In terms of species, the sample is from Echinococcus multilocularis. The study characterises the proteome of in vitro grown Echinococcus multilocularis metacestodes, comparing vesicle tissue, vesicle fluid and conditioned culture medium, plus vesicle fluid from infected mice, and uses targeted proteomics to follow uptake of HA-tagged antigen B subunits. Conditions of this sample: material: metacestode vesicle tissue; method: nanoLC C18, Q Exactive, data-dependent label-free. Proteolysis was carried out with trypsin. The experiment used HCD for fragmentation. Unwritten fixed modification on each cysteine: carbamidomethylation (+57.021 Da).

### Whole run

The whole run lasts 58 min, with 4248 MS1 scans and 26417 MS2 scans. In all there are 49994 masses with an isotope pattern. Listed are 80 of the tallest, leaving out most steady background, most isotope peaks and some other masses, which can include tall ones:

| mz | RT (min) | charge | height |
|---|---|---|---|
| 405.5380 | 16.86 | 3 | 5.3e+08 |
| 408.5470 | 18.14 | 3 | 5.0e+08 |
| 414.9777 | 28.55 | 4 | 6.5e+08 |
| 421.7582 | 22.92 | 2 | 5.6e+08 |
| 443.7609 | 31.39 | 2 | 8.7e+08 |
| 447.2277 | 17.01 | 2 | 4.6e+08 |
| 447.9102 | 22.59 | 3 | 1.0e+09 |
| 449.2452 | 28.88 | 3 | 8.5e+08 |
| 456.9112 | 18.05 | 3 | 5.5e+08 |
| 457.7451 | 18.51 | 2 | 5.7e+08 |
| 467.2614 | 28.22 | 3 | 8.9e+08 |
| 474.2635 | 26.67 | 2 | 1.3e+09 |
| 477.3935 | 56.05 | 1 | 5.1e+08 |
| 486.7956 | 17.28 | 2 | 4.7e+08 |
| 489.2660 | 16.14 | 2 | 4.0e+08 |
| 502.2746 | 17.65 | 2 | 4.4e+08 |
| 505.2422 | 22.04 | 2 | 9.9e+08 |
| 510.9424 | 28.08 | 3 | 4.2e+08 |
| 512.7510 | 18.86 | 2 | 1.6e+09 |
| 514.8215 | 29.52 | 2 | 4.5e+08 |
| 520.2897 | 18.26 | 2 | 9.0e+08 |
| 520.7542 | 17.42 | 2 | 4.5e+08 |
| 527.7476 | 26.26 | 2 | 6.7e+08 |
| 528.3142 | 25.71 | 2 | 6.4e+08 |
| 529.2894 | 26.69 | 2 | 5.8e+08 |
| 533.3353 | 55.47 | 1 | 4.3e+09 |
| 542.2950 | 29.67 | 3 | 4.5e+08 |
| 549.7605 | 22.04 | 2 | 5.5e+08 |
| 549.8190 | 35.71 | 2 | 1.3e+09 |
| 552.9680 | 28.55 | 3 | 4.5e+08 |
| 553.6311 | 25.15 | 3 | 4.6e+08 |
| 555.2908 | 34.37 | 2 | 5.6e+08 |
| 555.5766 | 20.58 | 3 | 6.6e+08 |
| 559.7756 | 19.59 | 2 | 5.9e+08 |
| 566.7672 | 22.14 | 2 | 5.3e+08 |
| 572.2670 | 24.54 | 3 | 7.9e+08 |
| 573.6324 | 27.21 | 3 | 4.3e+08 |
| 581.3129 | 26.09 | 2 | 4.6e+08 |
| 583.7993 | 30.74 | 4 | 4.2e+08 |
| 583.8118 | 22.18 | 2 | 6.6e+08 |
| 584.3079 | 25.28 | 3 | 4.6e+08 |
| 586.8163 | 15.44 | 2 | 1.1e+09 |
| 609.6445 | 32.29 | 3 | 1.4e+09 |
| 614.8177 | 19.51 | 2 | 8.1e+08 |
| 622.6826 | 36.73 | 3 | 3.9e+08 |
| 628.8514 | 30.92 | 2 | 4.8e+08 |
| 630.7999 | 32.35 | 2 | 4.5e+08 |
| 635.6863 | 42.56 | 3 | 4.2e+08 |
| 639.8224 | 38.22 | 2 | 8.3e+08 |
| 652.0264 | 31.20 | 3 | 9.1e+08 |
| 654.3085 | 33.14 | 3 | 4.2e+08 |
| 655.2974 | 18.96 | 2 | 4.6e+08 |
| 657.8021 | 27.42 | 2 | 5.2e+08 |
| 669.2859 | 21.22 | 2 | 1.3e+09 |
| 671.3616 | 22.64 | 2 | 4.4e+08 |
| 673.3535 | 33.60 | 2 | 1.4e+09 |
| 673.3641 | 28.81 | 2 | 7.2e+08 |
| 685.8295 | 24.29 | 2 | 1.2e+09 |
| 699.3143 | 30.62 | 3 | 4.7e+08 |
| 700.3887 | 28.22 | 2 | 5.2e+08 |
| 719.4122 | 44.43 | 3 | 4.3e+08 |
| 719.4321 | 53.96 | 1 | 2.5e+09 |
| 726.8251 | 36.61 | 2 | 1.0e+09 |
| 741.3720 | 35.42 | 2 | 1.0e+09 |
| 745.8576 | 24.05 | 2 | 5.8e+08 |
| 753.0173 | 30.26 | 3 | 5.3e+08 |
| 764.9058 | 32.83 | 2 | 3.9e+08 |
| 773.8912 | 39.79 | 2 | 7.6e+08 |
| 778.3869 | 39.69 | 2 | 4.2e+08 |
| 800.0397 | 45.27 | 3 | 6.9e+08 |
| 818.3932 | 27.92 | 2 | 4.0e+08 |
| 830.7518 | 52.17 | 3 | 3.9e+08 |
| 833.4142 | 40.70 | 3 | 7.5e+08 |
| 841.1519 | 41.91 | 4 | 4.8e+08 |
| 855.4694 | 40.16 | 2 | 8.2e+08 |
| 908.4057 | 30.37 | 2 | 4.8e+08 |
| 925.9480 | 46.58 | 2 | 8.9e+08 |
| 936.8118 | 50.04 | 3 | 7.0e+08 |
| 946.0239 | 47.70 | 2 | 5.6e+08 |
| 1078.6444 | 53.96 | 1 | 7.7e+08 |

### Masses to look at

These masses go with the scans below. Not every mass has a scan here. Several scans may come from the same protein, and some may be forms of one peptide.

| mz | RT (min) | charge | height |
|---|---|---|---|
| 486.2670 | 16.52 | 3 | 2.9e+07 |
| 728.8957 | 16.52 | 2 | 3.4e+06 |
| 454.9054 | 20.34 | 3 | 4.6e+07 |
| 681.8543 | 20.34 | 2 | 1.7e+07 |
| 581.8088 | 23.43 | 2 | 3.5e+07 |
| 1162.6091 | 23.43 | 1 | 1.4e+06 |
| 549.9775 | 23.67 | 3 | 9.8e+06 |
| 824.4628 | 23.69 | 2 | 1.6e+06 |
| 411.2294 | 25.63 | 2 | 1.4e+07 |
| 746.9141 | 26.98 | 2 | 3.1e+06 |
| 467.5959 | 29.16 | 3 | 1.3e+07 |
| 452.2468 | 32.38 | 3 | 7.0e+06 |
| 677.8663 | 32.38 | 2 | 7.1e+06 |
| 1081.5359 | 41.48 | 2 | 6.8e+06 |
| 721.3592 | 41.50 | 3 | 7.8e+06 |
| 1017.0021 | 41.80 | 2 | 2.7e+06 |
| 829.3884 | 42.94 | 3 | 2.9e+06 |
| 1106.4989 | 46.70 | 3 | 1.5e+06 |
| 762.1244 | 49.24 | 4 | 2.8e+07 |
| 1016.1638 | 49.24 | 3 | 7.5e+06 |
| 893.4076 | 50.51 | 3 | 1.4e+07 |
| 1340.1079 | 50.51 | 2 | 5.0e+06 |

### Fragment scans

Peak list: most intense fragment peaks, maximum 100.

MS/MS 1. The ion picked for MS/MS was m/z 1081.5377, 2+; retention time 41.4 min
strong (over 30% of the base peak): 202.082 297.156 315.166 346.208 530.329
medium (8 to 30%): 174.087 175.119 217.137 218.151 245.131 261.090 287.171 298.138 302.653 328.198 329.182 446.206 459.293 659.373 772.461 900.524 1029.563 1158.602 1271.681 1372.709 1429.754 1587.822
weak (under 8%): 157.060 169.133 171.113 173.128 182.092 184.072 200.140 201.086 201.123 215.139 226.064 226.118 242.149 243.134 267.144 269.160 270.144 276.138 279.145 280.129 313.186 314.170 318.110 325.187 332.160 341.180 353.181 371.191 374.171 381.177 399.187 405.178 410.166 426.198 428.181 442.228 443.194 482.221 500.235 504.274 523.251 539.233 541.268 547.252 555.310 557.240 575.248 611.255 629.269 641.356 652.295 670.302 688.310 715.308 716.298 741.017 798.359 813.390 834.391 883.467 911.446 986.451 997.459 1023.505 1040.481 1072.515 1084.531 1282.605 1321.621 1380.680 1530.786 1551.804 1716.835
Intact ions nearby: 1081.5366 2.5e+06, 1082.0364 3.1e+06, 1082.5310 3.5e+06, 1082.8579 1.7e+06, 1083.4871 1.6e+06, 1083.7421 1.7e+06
Candidates, best first:
* NSLMEGTGTLEEQLEAIQAK - firm
Source protein: Spectrin alpha actinin (EmuJ_000151600, A0A087VZH0)
Identified fragments: b3 315.166, b2 202.082, b3-H2O 297.156, y5 530.329, y3 346.208, y4 459.293, y3-NH3 329.182, y6 659.373, y10 1158.602, a3 287.171, y3-H2O 328.198, y13 1429.754, y7 772.461, y11 1271.681, y2 218.151, y9 1029.563, y15 1587.822, int ME 261.090, b4 446.206, int LM-CO 217.137, a2 174.087, b3-NH3 298.138, int LM 245.131, b5 575.248, int QL 242.149, y2-NH3 201.123, int LEEQ 500.235, int AIQ 313.186, int MEG 318.110, b2-H2O 184.072, int EQL 371.191, int LE 243.134, int LEA 314.170, b5-H2O 557.240, b7-H2O 715.308, b7-NH3 716.298, int EA 201.086, int TL 215.139, a5 547.252, int QLEA 442.228, y2-H2O 200.140, int EQL-H2O 353.181, y6-H2O 641.356

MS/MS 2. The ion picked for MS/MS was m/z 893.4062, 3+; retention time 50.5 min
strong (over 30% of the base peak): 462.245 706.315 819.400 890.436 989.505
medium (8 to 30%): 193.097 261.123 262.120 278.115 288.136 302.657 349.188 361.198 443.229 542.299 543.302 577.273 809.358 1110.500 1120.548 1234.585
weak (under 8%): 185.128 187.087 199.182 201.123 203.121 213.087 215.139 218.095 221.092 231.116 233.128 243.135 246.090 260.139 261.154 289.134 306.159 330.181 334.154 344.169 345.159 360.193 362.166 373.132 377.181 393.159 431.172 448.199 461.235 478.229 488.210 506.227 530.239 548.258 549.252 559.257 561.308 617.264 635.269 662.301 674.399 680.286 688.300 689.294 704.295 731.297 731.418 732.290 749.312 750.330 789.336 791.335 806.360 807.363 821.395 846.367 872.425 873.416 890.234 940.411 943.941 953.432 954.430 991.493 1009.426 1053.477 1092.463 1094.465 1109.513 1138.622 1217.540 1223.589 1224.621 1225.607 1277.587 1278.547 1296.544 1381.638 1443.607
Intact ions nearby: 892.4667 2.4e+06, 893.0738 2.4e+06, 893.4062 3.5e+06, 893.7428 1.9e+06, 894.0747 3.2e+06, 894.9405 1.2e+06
Candidates, best first:
* GYGVEENPYTWFNMVALEDTWR picked at isotope +1 - firm
Source protein: Spectrin alpha actinin (EmuJ_000151600, A0A087VZH0)
Identified fragments: y7 890.436, y6 819.400, y8 989.505, y3 462.245, y5 706.315, y4 577.273, int FN 262.120, y10 1234.585, int PY 261.123, y2 361.198, y9 1120.548, b3 278.115, a2 193.097, int PYTWFN 809.358, int TW 288.136, a4 349.188, b2 221.092, y2-NH3 344.169, b10-H2O 1092.463, b7 749.312, int WFN 448.199, int NMV 345.159, b7-NH3 732.290, b11 1296.544, y5-H2O 688.300, int TW-CO 260.139, int PY-CO 233.128, b6 635.269, b9 1009.426, b4 377.181, b11-H2O 1278.547, int EEN 373.132, b7-H2O 731.297, int NM 246.090, int AL 185.128, b5-H2O 488.210, b5 506.227, int LE 243.135, y7-H2O 872.425, int WF-CO 306.159, int MV-CO 203.121, int FNM 393.159, int LE-CO 215.139, int NM-CO 218.095, y7-NH3 873.416, b6-H2O 617.264, int MV 231.116, b12 1443.607, y5-NH3 689.294, b8 846.367, y4-H2O 559.257, int WF 334.154, a5 478.229

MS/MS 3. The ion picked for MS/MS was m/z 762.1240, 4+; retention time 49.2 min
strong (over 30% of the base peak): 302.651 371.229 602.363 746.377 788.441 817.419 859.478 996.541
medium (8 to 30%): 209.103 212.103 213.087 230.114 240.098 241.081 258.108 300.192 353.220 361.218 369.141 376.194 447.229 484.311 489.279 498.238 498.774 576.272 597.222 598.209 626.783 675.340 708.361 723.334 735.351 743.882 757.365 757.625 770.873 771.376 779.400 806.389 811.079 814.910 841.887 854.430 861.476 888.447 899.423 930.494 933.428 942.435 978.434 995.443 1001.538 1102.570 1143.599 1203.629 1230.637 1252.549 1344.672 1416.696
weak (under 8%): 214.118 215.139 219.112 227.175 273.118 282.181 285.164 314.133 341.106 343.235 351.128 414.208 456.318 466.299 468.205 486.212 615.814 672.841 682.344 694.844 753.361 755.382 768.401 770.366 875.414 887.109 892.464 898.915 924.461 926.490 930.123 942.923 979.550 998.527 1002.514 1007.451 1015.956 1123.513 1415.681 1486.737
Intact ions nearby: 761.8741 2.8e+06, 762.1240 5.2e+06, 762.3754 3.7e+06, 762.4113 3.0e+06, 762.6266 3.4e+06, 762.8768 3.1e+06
Candidates, best first:
* QEQNDQLRQEFAAAANSFHAWLQSVR picked at isotope +1 - firm
Source protein: Spectrin alpha actinin (EmuJ_000151600, A0A087VZH0)
Identified fragments: y7 859.478, y6 788.441, y8 996.541, y5 602.363, b2-NH3 241.081, y8²⁺ 498.774, b2-H2O 240.098, b2 258.108, y4 489.279, b3-NH3 369.141, a2 230.114, p-NH3⁴⁺ 757.625, y9 1143.599, y13²⁺ 743.882, b8-NH3 995.443, y14²⁺ 779.400, b5-H2O 597.222, b13-H2O²⁺ isotope 771.376, y10 1230.637, b13-H2O²⁺ 770.873, b5-NH3 598.209, int HA 209.103, y15²⁺ 814.910, p-H2O⁴⁺ 757.365, y3 361.218, b14-H2O²⁺ 806.389, b10-NH3 1252.549, y12²⁺ 708.361, y11 1344.672, b16-NH3²⁺ 899.423, y16²⁺ 888.447, b12-H2O²⁺ 735.351, b15-H2O²⁺ 841.887, b10-NH3²⁺ 626.783, b17-H2O²⁺ 942.435, b8-NH3²⁺ 498.238, int FA 219.112, b16-H2O²⁺ 898.915, int AAA 214.118, y11²⁺ 672.841, int RQE 414.208, y10²⁺ 615.814, int NSFH 486.212, b18-H2O²⁺ 1015.956, y13 1486.737, int ANS 273.118, b9-NH3 1123.513, y23³⁺ 887.109, int RQ 285.164, b17-NH3²⁺ 942.923

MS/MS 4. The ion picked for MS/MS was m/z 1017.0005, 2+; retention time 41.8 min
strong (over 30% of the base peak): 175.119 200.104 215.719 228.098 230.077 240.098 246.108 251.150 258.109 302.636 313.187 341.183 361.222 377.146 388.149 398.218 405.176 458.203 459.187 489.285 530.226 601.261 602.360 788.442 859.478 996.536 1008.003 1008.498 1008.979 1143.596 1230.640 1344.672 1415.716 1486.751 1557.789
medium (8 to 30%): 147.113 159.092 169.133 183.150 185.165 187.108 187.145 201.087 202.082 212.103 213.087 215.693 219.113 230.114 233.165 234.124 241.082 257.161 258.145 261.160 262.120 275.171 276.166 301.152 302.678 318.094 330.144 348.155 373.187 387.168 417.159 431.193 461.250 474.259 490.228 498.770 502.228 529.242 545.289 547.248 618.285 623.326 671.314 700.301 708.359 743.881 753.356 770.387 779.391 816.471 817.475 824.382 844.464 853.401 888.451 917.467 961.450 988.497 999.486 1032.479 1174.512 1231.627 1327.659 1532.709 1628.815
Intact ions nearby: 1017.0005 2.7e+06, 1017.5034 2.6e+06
Candidates, best first:
* QEFAAAANSFHAWLQSVR - firm
Source protein: Spectrin alpha actinin (EmuJ_000151600, A0A087VZH0)
Identified fragments: y8 996.536, y7 859.478, y6 788.442, b3-NH3 388.149, b4-NH3 459.187, y12 1415.716, y13 1486.751, y11 1344.672, b2 258.109, p-NH3²⁺ 1008.498, y10 1230.640, b5-NH3 530.226, y1 175.119, b3 405.176, y14 1557.789, y5 602.360, y9 1143.596, b4-H2O 458.203, p-H2O²⁺ 1008.003, y4 489.285, b6-NH3 601.261, y3 361.222, b2-H2O 240.098, a2 230.114, y15 1628.815, b5-H2O 529.242, b3-H2O 387.168, imm. W 159.092, int EFA 348.155, y2-NH3 257.161, y14-H2O²⁺ 770.387, y12²⁺ 708.359, y14²⁺ 779.391, b2-NH3 241.082, int SV 187.108, int FA 219.113, int NS 202.082, int EFA-H2O 330.144, y11-NH3 1327.659, b6 618.285, y16²⁺ 888.451, b5 547.248, b11 1174.512, b7-H2O 671.314, y13²⁺ 743.881

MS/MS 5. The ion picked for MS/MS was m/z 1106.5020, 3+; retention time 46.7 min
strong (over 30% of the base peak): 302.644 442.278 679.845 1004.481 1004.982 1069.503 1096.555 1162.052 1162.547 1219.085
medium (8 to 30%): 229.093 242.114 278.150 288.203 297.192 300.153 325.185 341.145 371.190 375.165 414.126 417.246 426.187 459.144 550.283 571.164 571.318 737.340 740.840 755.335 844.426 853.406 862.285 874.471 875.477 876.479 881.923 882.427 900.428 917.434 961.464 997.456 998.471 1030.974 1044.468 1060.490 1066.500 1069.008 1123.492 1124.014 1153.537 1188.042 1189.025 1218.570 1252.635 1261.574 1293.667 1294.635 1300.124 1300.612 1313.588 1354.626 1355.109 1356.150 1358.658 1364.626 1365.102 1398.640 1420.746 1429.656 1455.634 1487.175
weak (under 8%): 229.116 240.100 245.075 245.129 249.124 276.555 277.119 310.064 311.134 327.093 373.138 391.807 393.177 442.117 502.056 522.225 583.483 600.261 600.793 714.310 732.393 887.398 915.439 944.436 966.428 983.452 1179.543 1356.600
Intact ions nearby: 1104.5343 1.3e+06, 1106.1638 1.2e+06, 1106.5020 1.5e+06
Candidates, best first:
* ASTFNSWFENAEEDLTDPVRCNSLDEIR picked at isotope +2 - tentative
* ASTFN[Deamidated]SWFENAEEDLTDPVRCNSLDEIR picked at isotope +1 - speculative
Either deamidation, or the instrument picked a heavier isotope.
Source protein: Spectrin alpha actinin (EmuJ_000151600, A0A087VZH0)
Identified fragments, assuming the first: y11²⁺ 679.845, y21²⁺ 1261.574, y14²⁺ 844.426, b3-H2O 242.114, y3 417.246, y2 288.203, y20²⁺ 1188.042, y22²⁺ 1354.626, y18²⁺ 1066.500, y17²⁺ 1030.974, y6 732.393

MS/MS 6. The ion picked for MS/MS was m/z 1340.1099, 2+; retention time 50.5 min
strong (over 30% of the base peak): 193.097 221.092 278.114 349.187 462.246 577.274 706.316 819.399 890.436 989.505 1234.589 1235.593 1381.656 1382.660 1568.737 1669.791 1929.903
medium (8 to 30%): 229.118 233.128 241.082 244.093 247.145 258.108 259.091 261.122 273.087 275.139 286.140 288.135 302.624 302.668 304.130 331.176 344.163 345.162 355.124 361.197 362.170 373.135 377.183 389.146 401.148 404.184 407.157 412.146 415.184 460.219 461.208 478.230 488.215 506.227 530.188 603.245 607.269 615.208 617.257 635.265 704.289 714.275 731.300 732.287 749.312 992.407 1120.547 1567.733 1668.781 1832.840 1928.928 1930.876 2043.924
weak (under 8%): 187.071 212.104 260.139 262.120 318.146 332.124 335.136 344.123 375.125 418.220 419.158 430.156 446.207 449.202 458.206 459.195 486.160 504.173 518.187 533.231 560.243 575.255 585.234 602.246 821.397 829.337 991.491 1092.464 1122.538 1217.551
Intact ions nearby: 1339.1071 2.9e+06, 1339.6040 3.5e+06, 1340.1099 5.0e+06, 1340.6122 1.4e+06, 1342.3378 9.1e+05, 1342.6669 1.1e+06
Candidates, best first:
* GYGVEENPYTWFNMVALEDTWR picked at isotope +2 - firm
Source protein: Spectrin alpha actinin (EmuJ_000151600, A0A087VZH0)
Identified fragments: y7 890.436, y3 462.246, y11 isotope 1382.660, y11 1381.656, b3 278.114, y12 isotope 1568.737, y4 577.274, y5 706.316, y8 989.505, y10 isotope 1235.593, y6 819.399, y10 1234.589, y13 isotope 1669.791, b2 221.092, a4 349.187, a2 193.097, y12 1567.733, int PYT-H2O 344.163, int PY-CO 233.128, y9 1120.547, int EEN-H2O 355.124, y2 361.197, y13 1668.781, int PY 261.122, int PYT 362.170, b7-NH3 732.287, int EEN 373.135, int GVE 286.140, int EE-H2O 241.082, int EE 259.091, b4 377.183, int GVEE 415.184, int VE 229.118, b5-H2O 488.215, b6 635.265, b6-H2O 617.257, b7-H2O 731.300, int EN 244.093, int TW 288.135, a5 478.230, b5 506.227, b7 749.312, a6 607.269, int NMV 345.162, b9-NH3 992.407, y4-NH3 560.243, int TW-CO 260.139, int FN 262.120, y10-NH3 1217.551, b8-NH3 829.337, int NP 212.104, int YGVE 449.202, b10-H2O 1092.464

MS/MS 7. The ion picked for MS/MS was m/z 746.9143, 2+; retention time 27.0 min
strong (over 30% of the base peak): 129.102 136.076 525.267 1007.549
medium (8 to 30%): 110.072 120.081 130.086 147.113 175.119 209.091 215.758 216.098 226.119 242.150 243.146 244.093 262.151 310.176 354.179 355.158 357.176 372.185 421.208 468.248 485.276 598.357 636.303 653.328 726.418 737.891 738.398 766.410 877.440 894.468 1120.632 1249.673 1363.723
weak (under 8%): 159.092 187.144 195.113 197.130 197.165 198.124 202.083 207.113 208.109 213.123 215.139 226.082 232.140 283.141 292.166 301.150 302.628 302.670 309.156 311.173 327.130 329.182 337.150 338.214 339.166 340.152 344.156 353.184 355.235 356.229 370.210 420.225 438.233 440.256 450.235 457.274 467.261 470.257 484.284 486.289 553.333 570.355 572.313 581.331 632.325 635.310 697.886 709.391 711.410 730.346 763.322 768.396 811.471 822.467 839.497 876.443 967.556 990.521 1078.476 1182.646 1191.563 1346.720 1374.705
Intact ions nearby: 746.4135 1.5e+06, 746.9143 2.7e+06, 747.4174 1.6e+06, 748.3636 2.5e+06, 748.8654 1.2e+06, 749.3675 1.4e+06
Candidates, best first:
* KNELLQLQSQYK picked at isotope +1 - firm
Source protein: Spectrin alpha actinin (EmuJ_000151600, A0A087VZH0)
Identified fragments: y1-H2O 129.102, imm. Y 136.076, y4 525.267, y8 1007.549, y2 310.176, y1 147.113, y6 766.410, y7 894.468, y5 653.328, int LQ 242.150, b2-NH3 226.119, int QS 216.098, int NE 244.093, int NEL 357.176, y7-NH3 877.440, b2 243.146, y1-NH3 130.086, y9 1120.632, y11 1363.723, b3-NH3 355.158, b5 598.357, b3-H2O 354.179, b3 372.185, y5-NH3 636.303, b4-NH3 468.248, y10 1249.673, p-NH3²⁺ isotope 738.398, b6 726.418, p-NH3²⁺ 737.891, b4 485.276, y3-NH3 421.208, b7 839.497, int LQS-H2O 311.173, y3 438.233, int LLQ 355.235, y5-H2O 635.310, y3-H2O 420.225, b4-H2O 467.261, int NEL-H2O 339.166, a4 457.274, y2-H2O 292.166, b6-NH3 709.391, int LQS 329.182, b8²⁺ 484.284, b5-NH3 581.331, b7-NH3 822.467, int QLQ 370.210, b8 967.556, int NE-H2O 226.082, b10 1182.646, int QSQ 344.156, y8-NH3 990.521, y7-H2O 876.443

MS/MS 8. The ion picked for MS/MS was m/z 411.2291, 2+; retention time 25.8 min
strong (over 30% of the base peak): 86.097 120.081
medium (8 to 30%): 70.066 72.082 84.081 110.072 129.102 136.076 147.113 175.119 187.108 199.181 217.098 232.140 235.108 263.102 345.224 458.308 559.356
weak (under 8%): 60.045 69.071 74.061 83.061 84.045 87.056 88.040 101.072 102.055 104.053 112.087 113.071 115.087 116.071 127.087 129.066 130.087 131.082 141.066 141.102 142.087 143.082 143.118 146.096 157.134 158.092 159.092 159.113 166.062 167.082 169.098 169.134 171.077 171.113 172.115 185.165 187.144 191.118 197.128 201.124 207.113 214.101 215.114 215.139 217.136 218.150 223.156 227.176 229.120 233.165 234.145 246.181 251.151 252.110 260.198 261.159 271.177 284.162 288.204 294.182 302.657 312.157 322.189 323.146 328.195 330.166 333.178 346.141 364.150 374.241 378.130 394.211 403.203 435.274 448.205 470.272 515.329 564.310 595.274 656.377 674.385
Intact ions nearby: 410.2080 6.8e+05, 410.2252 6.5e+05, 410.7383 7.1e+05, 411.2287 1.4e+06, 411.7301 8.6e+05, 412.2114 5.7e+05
Candidates, best first:
* FDTLIGR - firm
Source protein: Spectrin alpha actinin (EmuJ_000151600, A0A087VZH0)
Identified fragments: imm. F 120.081, imm. L/I 86.097, y5 559.356, y1 175.119, y3 345.224, a2 235.108, int LI-CO 199.181, b2 263.102, y2 232.140, y4 458.308, imm. T 74.061, y6 674.385, int TL-CO 187.144, y1-NH3 158.092, int TL 215.139, int TL-H2O 197.128, y6-H2O 656.377, y2-NH3 215.114, imm. D 88.040, b3-H2O 346.141, y3-NH3 328.195, imm. R-NH3 112.087, int IG-CO 143.118, b3 364.150, y5-H2O²⁺ 271.177, int DTL-H2O 312.157, int LI 227.176, int IG 171.113, int DTL 330.166

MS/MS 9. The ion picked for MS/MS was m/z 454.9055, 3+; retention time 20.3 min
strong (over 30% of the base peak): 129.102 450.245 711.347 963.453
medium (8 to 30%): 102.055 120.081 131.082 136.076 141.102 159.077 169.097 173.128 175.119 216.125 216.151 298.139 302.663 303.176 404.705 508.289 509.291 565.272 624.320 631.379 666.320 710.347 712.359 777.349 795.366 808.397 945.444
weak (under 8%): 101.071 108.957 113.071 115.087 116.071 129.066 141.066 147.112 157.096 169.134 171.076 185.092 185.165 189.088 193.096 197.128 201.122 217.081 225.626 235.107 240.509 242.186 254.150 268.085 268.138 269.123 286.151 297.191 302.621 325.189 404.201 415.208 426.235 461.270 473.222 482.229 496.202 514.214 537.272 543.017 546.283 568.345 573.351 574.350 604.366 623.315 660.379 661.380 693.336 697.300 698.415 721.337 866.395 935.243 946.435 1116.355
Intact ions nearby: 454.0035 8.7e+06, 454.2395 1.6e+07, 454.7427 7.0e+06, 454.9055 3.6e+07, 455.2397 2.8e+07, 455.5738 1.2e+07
Candidates, best first:
* ASLKPAETDFQR - firm
Source protein: Spectrin alpha actinin (EmuJ_000151600, A0A087VZH0)
Identified fragments: y3 450.245, y8 963.453, y1 175.119, y4 565.272, imm. F 120.081, y5 666.320, a2 131.082, y8-H2O 945.444, b2 159.077, y2 303.176, imm. E 102.055, int PAE 298.139, y6-H2O 777.349, y6 795.366, y7 866.395, y8-NH3 946.435, y8²⁺ 482.229, y2-NH3 286.151, b3-H2O 254.150, b6 568.345, int PAETD 514.214, y8-H2O²⁺ 473.222, imm. Q 101.071, int KPAE 426.235, int KPA 297.191, y9-H2O²⁺ 537.272, b2-H2O 141.066, y3²⁺ 225.626

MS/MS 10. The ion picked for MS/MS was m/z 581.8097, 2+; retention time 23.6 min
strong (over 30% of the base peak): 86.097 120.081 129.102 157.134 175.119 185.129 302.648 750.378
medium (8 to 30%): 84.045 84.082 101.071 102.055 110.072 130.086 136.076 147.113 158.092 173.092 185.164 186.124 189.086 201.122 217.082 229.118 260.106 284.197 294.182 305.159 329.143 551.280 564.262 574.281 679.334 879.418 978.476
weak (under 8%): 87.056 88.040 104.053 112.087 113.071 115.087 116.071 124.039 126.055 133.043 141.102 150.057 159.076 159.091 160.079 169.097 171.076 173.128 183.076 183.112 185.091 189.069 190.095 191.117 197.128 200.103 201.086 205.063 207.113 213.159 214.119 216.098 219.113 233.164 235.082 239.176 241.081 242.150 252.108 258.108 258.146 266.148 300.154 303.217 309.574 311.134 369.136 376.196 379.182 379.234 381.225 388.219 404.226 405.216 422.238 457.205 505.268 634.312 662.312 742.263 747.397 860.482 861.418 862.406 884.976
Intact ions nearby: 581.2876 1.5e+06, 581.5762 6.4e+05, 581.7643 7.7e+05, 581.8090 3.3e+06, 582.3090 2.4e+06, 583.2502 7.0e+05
Candidates, best first:
* ALVEAQEQFK - firm
Source protein: Spectrin alpha actinin (EmuJ_000151600, A0A087VZH0)
Identified fragments: imm. L/I 86.097, a2 157.134, b2 185.129, y1-H2O 129.102, y6 750.378, imm. F 120.081, y7 879.418, imm. K-NH3 84.082, y1 147.113, imm. Q 101.071, imm. E-H2O 84.045, y4 551.280, y8 978.476, imm. E 102.055, y1-NH3 130.086, y2 294.182, y5 679.334, b3 284.197, int EAQ 329.143, y3-NH3 405.216, y3-H2O 404.226, y3 422.238, int EAQ-H2O 311.134, y5-NH3 662.312, y7-H2O 861.418, int VEA 300.154, y7-NH3 862.406, int AQEQ 457.205

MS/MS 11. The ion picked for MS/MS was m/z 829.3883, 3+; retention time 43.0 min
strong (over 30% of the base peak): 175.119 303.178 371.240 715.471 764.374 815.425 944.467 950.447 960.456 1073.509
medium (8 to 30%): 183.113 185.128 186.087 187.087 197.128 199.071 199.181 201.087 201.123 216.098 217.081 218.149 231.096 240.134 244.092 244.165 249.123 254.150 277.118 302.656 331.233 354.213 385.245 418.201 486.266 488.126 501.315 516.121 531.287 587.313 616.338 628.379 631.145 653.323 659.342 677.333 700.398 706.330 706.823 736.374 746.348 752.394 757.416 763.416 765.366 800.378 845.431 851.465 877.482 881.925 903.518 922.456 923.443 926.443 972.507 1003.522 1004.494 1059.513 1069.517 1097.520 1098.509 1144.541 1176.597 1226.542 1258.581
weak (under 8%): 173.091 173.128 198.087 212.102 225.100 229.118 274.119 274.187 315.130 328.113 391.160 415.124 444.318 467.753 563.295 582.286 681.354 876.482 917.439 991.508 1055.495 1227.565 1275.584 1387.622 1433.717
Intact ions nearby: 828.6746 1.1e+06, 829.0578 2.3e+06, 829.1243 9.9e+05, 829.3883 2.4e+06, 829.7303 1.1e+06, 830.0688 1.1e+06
Candidates, best first:
* RASTFNSWFENAEEDLTDPVR picked at isotope +2 - firm
Source protein: Spectrin alpha actinin (EmuJ_000151600, A0A087VZH0)
Identified fragments: y3 371.240, y1 175.119, b7 764.374, b8 950.447, y8 944.467, y9 1073.509, y7 815.425, y5 587.313, y6 700.398, a8 922.456, b6 677.333, b9 1097.520, a7 736.374, a9 1069.517, b7-H2O 746.348, y4 486.266, b10 1226.542, y11 1258.581, b12²⁺ 706.330, y10 1144.541, y3-NH3 354.213, y12 1387.622, b5 563.295, y9-H2O 1055.495, int FEN 391.160, int ENA 315.130, y2 274.187

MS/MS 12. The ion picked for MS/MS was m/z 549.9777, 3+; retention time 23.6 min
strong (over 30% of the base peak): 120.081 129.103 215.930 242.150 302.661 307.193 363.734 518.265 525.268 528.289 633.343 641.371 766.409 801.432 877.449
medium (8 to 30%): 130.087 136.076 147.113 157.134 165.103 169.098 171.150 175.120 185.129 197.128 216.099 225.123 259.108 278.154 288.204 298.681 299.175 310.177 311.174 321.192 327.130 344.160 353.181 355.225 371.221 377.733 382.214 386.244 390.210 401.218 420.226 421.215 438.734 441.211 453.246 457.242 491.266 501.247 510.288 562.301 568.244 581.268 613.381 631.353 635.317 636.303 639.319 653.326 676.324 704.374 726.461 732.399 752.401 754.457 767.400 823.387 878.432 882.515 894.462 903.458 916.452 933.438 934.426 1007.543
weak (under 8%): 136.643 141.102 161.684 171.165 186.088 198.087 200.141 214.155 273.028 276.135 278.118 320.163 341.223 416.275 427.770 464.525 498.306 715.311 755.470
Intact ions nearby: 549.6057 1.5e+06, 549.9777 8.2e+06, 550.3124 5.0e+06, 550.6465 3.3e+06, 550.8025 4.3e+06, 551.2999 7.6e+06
Candidates, best first:
* RKNELLQLQSQYK - firm
Source protein: Spectrin alpha actinin (EmuJ_000151600, A0A087VZH0)
Identified fragments: b5 641.371, y6 766.409, y1-H2O 129.103, y4 525.268, b4 528.289, y7-NH3 877.449, y7 894.462, y5 653.326, y5-NH3 636.303, b6 754.457, imm. Y 136.076, y1 147.113, y2 310.177, y3-H2O 420.226, y1-NH3 130.087, a5 613.381, b5²⁺ 321.192, b6²⁺ 377.733, y7-H2O²⁺ 438.734, b7 882.515, a6 726.461, y5-H2O 635.317, int QLQS 457.242, b8²⁺ 498.306

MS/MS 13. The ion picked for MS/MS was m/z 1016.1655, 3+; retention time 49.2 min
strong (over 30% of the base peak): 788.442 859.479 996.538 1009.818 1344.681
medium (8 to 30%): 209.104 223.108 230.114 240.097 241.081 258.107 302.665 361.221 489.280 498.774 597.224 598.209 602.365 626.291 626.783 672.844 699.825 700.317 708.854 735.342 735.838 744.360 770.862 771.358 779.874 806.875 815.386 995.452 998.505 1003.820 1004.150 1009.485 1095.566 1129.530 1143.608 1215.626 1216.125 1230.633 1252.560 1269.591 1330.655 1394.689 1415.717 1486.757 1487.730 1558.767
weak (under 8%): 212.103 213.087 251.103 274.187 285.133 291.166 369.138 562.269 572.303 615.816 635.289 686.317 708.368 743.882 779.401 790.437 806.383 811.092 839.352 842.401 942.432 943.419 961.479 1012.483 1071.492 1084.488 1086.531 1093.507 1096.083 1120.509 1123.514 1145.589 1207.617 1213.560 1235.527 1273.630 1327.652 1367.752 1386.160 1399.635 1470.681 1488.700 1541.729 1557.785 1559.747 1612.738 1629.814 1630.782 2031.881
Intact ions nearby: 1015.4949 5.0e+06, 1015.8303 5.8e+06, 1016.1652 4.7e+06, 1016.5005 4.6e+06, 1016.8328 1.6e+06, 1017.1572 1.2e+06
Candidates, best first:
* QEQNDQLRQEFAAAANSFHAWLQSVR picked at isotope +2 - firm
Source protein: Spectrin alpha actinin (EmuJ_000151600, A0A087VZH0)
Identified fragments: y7 859.479, y6 788.442, y8 996.538, p-NH3³⁺ 1009.818, y11 1344.681, y8²⁺ 498.774, y5 602.365, y9 1143.608, y10 1230.633, y4 489.280, y12 1415.717, p-H2O³⁺ 1009.485, b2 258.107, b12-NH3²⁺ 735.838, b10-NH3²⁺ 626.783, b10-NH3 1252.560, y21²⁺ isotope 1216.125, b12-H2O²⁺ 735.342, b11-NH3²⁺ 700.317, b13²⁺ 779.874, b13-NH3²⁺ 771.358, y3 361.221, b13-H2O²⁺ 770.862, y13 1486.757, b8-NH3 995.452, a2 230.114, int HA 209.104, b5-H2O 597.224, b2-H2O 240.097, b14-NH3²⁺ 806.875, b10 1269.591, b5-NH3 598.209, b11-H2O²⁺ 699.825, y11²⁺ 672.844, b10-H2O²⁺ 626.291, y21²⁺ 1215.626, b2-NH3 241.081, b14²⁺ 815.386, y14²⁺ 779.401, y13²⁺ 743.882, b14-H2O²⁺ 806.383, y12²⁺ 708.368, b3-NH3 369.138, b10²⁺ 635.289, y10²⁺ 615.816, b8 1012.483, y14 1557.785, b20-NH3²⁺ 1120.509, b9-NH3 1123.514, b12-NH3 1470.681, b7-NH3 839.352, b19²⁺ 1093.507, y11-NH3 1327.652, b24²⁺ 1386.160, b9-NH3²⁺ 562.269, b19-H2O²⁺ 1084.488, int FH 285.133, b14-NH3 1612.738, y9²⁺ 572.303, y2 274.187, b15-NH3²⁺ 842.401, b17-H2O²⁺ 942.432, b11-NH3 1399.635, y19-NH3²⁺ 1086.531, b21-NH3²⁺ 1213.560

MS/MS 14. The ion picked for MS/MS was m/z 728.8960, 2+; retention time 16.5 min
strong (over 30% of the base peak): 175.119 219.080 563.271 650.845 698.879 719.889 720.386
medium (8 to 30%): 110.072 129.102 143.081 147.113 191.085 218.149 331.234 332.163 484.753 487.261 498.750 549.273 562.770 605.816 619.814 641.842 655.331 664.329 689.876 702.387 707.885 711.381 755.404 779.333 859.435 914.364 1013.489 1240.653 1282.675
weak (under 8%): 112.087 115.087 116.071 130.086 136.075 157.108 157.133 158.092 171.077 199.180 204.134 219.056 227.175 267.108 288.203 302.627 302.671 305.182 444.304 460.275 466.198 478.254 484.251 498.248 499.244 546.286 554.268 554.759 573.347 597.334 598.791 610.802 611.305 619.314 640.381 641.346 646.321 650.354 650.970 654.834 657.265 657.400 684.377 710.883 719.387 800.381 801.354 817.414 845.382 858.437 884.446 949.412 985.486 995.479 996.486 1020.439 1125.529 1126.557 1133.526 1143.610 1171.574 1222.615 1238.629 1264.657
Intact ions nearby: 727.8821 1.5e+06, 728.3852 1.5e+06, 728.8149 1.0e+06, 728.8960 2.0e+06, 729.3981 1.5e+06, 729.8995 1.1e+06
Candidates, best first:
* IIQERDEELRR - firm
Source protein: Spectrin alpha actinin (EmuJ_000151600, A0A087VZH0)
Identified fragments: y1 175.119, p-NH3²⁺ 720.386, p-H2O²⁺ 719.889, b10 1282.675, b6 755.404, b10²⁺ 641.842, b8 1013.489, y7²⁺ 487.261, y5 702.387, a2 199.180, y3 444.304, b7 884.446, y1-H2O 157.108, imm. R-NH3 112.087, b10-H2O 1264.657, y1-NH3 158.092, b5 640.381, y5-H2O 684.377, b8-H2O 995.479, b2 227.175, y6 817.414, y4 573.347, y7-H2O²⁺ 478.254

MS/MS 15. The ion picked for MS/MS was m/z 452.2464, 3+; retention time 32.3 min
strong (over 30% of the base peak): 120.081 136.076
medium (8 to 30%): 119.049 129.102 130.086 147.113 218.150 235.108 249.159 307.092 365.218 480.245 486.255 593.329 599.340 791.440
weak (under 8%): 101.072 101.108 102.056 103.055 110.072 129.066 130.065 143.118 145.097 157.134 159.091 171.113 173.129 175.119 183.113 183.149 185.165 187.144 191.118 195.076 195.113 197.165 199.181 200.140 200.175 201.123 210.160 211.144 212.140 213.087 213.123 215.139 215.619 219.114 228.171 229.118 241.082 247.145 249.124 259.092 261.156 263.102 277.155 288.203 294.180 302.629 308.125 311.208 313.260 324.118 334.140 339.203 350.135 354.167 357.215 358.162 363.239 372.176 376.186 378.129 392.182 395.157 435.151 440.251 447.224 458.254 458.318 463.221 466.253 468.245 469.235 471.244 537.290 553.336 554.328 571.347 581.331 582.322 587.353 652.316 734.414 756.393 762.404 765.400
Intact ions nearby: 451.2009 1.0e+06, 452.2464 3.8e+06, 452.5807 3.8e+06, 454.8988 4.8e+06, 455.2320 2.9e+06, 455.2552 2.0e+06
Candidates, best first:
* KVEELYLDFAK - firm
Source protein: Spectrin alpha actinin (EmuJ_000151600, A0A087VZH0)
Identified fragments: imm. Y 136.076, imm. F 120.081, y1-H2O 129.102, y4 480.245, y5 593.329, y1 147.113, y2 218.150, y3 365.218, b5 599.340, y1-NH3 130.086, int LY-CO 249.159, int DF-CO 235.108, b4 486.255, int VE 229.118, int DF 263.102, int LDF 376.186, a5 571.347, int EEL 372.176, y2-NH3 201.123, y6 756.393, int YLD 392.182, b5-H2O 581.331, y2-H2O 200.140, b6 762.404, int EE 259.092, b4-H2O 468.245, a2 200.175, int DFA 334.140, b3 357.215, int LY 277.155, int VEE 358.162, b3-H2O 339.203, y3²⁺ 183.113, imm. E 102.056, int EEL-H2O 354.167, int FA-CO 191.118, b2 228.171, int LDFA 447.224, int FA 219.114, y4-NH3 463.221, b2-NH3 211.144, a1 101.108, b2-H2O 210.160, int VEEL 471.244, int EE-H2O 241.082, b4-NH3 469.235

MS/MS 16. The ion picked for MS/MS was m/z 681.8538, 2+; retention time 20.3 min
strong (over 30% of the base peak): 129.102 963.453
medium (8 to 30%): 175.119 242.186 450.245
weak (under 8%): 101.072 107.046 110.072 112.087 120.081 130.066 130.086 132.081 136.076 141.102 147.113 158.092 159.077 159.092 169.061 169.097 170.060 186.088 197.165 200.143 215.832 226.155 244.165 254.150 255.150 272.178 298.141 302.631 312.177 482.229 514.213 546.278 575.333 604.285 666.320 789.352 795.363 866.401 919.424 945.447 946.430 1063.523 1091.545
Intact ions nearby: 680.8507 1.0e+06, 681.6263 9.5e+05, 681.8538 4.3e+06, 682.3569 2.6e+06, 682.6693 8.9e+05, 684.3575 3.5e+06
Same neutral mass as scan 9, in a different charge state and at about the same time. Shared peaks include scan 9's b2, y1, y3, y5, y6, y7, y8 and y8²⁺.
Candidates, best first:
* ASLKPAETDFQR - firm
Source protein: Spectrin alpha actinin (EmuJ_000151600, A0A087VZH0)
Identified fragments: y8 963.453, y3 450.245, int LK 242.186, y1 175.119, b3-H2O 254.150, y7 866.401, y5 666.320, y9²⁺ 546.278, y8-NH3 946.430, y6 795.363, y9 1091.545, b2 159.077, y8²⁺ 482.229, int PAETD 514.213, y8-H2O 945.447, int PA 169.097, int KP 226.155, imm. F 120.081, int PA-CO 141.102, y1-NH3 158.092, int PAE 298.141, a3 244.165, imm. Q 101.072, imm. R-NH3 112.087

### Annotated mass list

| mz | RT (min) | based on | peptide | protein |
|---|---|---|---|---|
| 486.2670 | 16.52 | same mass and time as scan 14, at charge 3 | IIQERDEELRR | Spectrin alpha actinin (A0A087VZH0) |
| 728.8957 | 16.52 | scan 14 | IIQERDEELRR | Spectrin alpha actinin (A0A087VZH0) |
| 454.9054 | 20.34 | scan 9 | ASLKPAETDFQR | Spectrin alpha actinin (A0A087VZH0) |
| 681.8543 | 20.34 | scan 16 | ASLKPAETDFQR | Spectrin alpha actinin (A0A087VZH0) |
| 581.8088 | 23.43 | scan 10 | ALVEAQEQFK | Spectrin alpha actinin (A0A087VZH0) |
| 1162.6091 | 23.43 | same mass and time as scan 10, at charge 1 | ALVEAQEQFK | Spectrin alpha actinin (A0A087VZH0) |
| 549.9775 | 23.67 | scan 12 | RKNELLQLQSQYK | Spectrin alpha actinin (A0A087VZH0) |
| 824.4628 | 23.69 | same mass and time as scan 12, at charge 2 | RKNELLQLQSQYK | Spectrin alpha actinin (A0A087VZH0) |
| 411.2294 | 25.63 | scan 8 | FDTLIGR | Spectrin alpha actinin (A0A087VZH0) |
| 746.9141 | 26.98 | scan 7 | KNELLQLQSQYK picked at isotope +1 | Spectrin alpha actinin (A0A087VZH0) |
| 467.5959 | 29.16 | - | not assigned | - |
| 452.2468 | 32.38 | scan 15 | KVEELYLDFAK | Spectrin alpha actinin (A0A087VZH0) |
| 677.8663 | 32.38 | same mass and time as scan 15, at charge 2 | KVEELYLDFAK | Spectrin alpha actinin (A0A087VZH0) |
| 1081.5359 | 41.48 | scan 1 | NSLMEGTGTLEEQLEAIQAK | Spectrin alpha actinin (A0A087VZH0) |
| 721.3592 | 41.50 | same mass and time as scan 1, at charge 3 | NSLMEGTGTLEEQLEAIQAK | Spectrin alpha actinin (A0A087VZH0) |
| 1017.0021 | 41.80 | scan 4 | QEFAAAANSFHAWLQSVR | Spectrin alpha actinin (A0A087VZH0) |
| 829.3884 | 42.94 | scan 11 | RASTFNSWFENAEEDLTDPVR picked at isotope +2 | Spectrin alpha actinin (A0A087VZH0) |
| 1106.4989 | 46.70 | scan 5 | ASTFNSWFENAEEDLTDPVRCNSLDEIR picked at isotope +2 (uncertain) | Spectrin alpha actinin (A0A087VZH0) |
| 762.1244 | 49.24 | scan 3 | QEQNDQLRQEFAAAANSFHAWLQSVR picked at isotope +1 | Spectrin alpha actinin (A0A087VZH0) |
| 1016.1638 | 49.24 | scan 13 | QEQNDQLRQEFAAAANSFHAWLQSVR picked at isotope +2 | Spectrin alpha actinin (A0A087VZH0) |
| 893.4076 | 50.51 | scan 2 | GYGVEENPYTWFNMVALEDTWR picked at isotope +1 | Spectrin alpha actinin (A0A087VZH0) |
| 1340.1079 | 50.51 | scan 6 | GYGVEENPYTWFNMVALEDTWR picked at isotope +2 | Spectrin alpha actinin (A0A087VZH0) |

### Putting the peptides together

- Scans 1, 2, 3, 4, 5, 6, 7, 8, 9, 10, 11, 12, 13, 14, 15 and 16: 13 peptides of Spectrin alpha actinin (EmuJ_000151600, A0A087VZH0). These scans cover residues 2021-2027, 2038-2112, 2122-2143, 2148-2158 and 2163-2208 of its 2430 residues.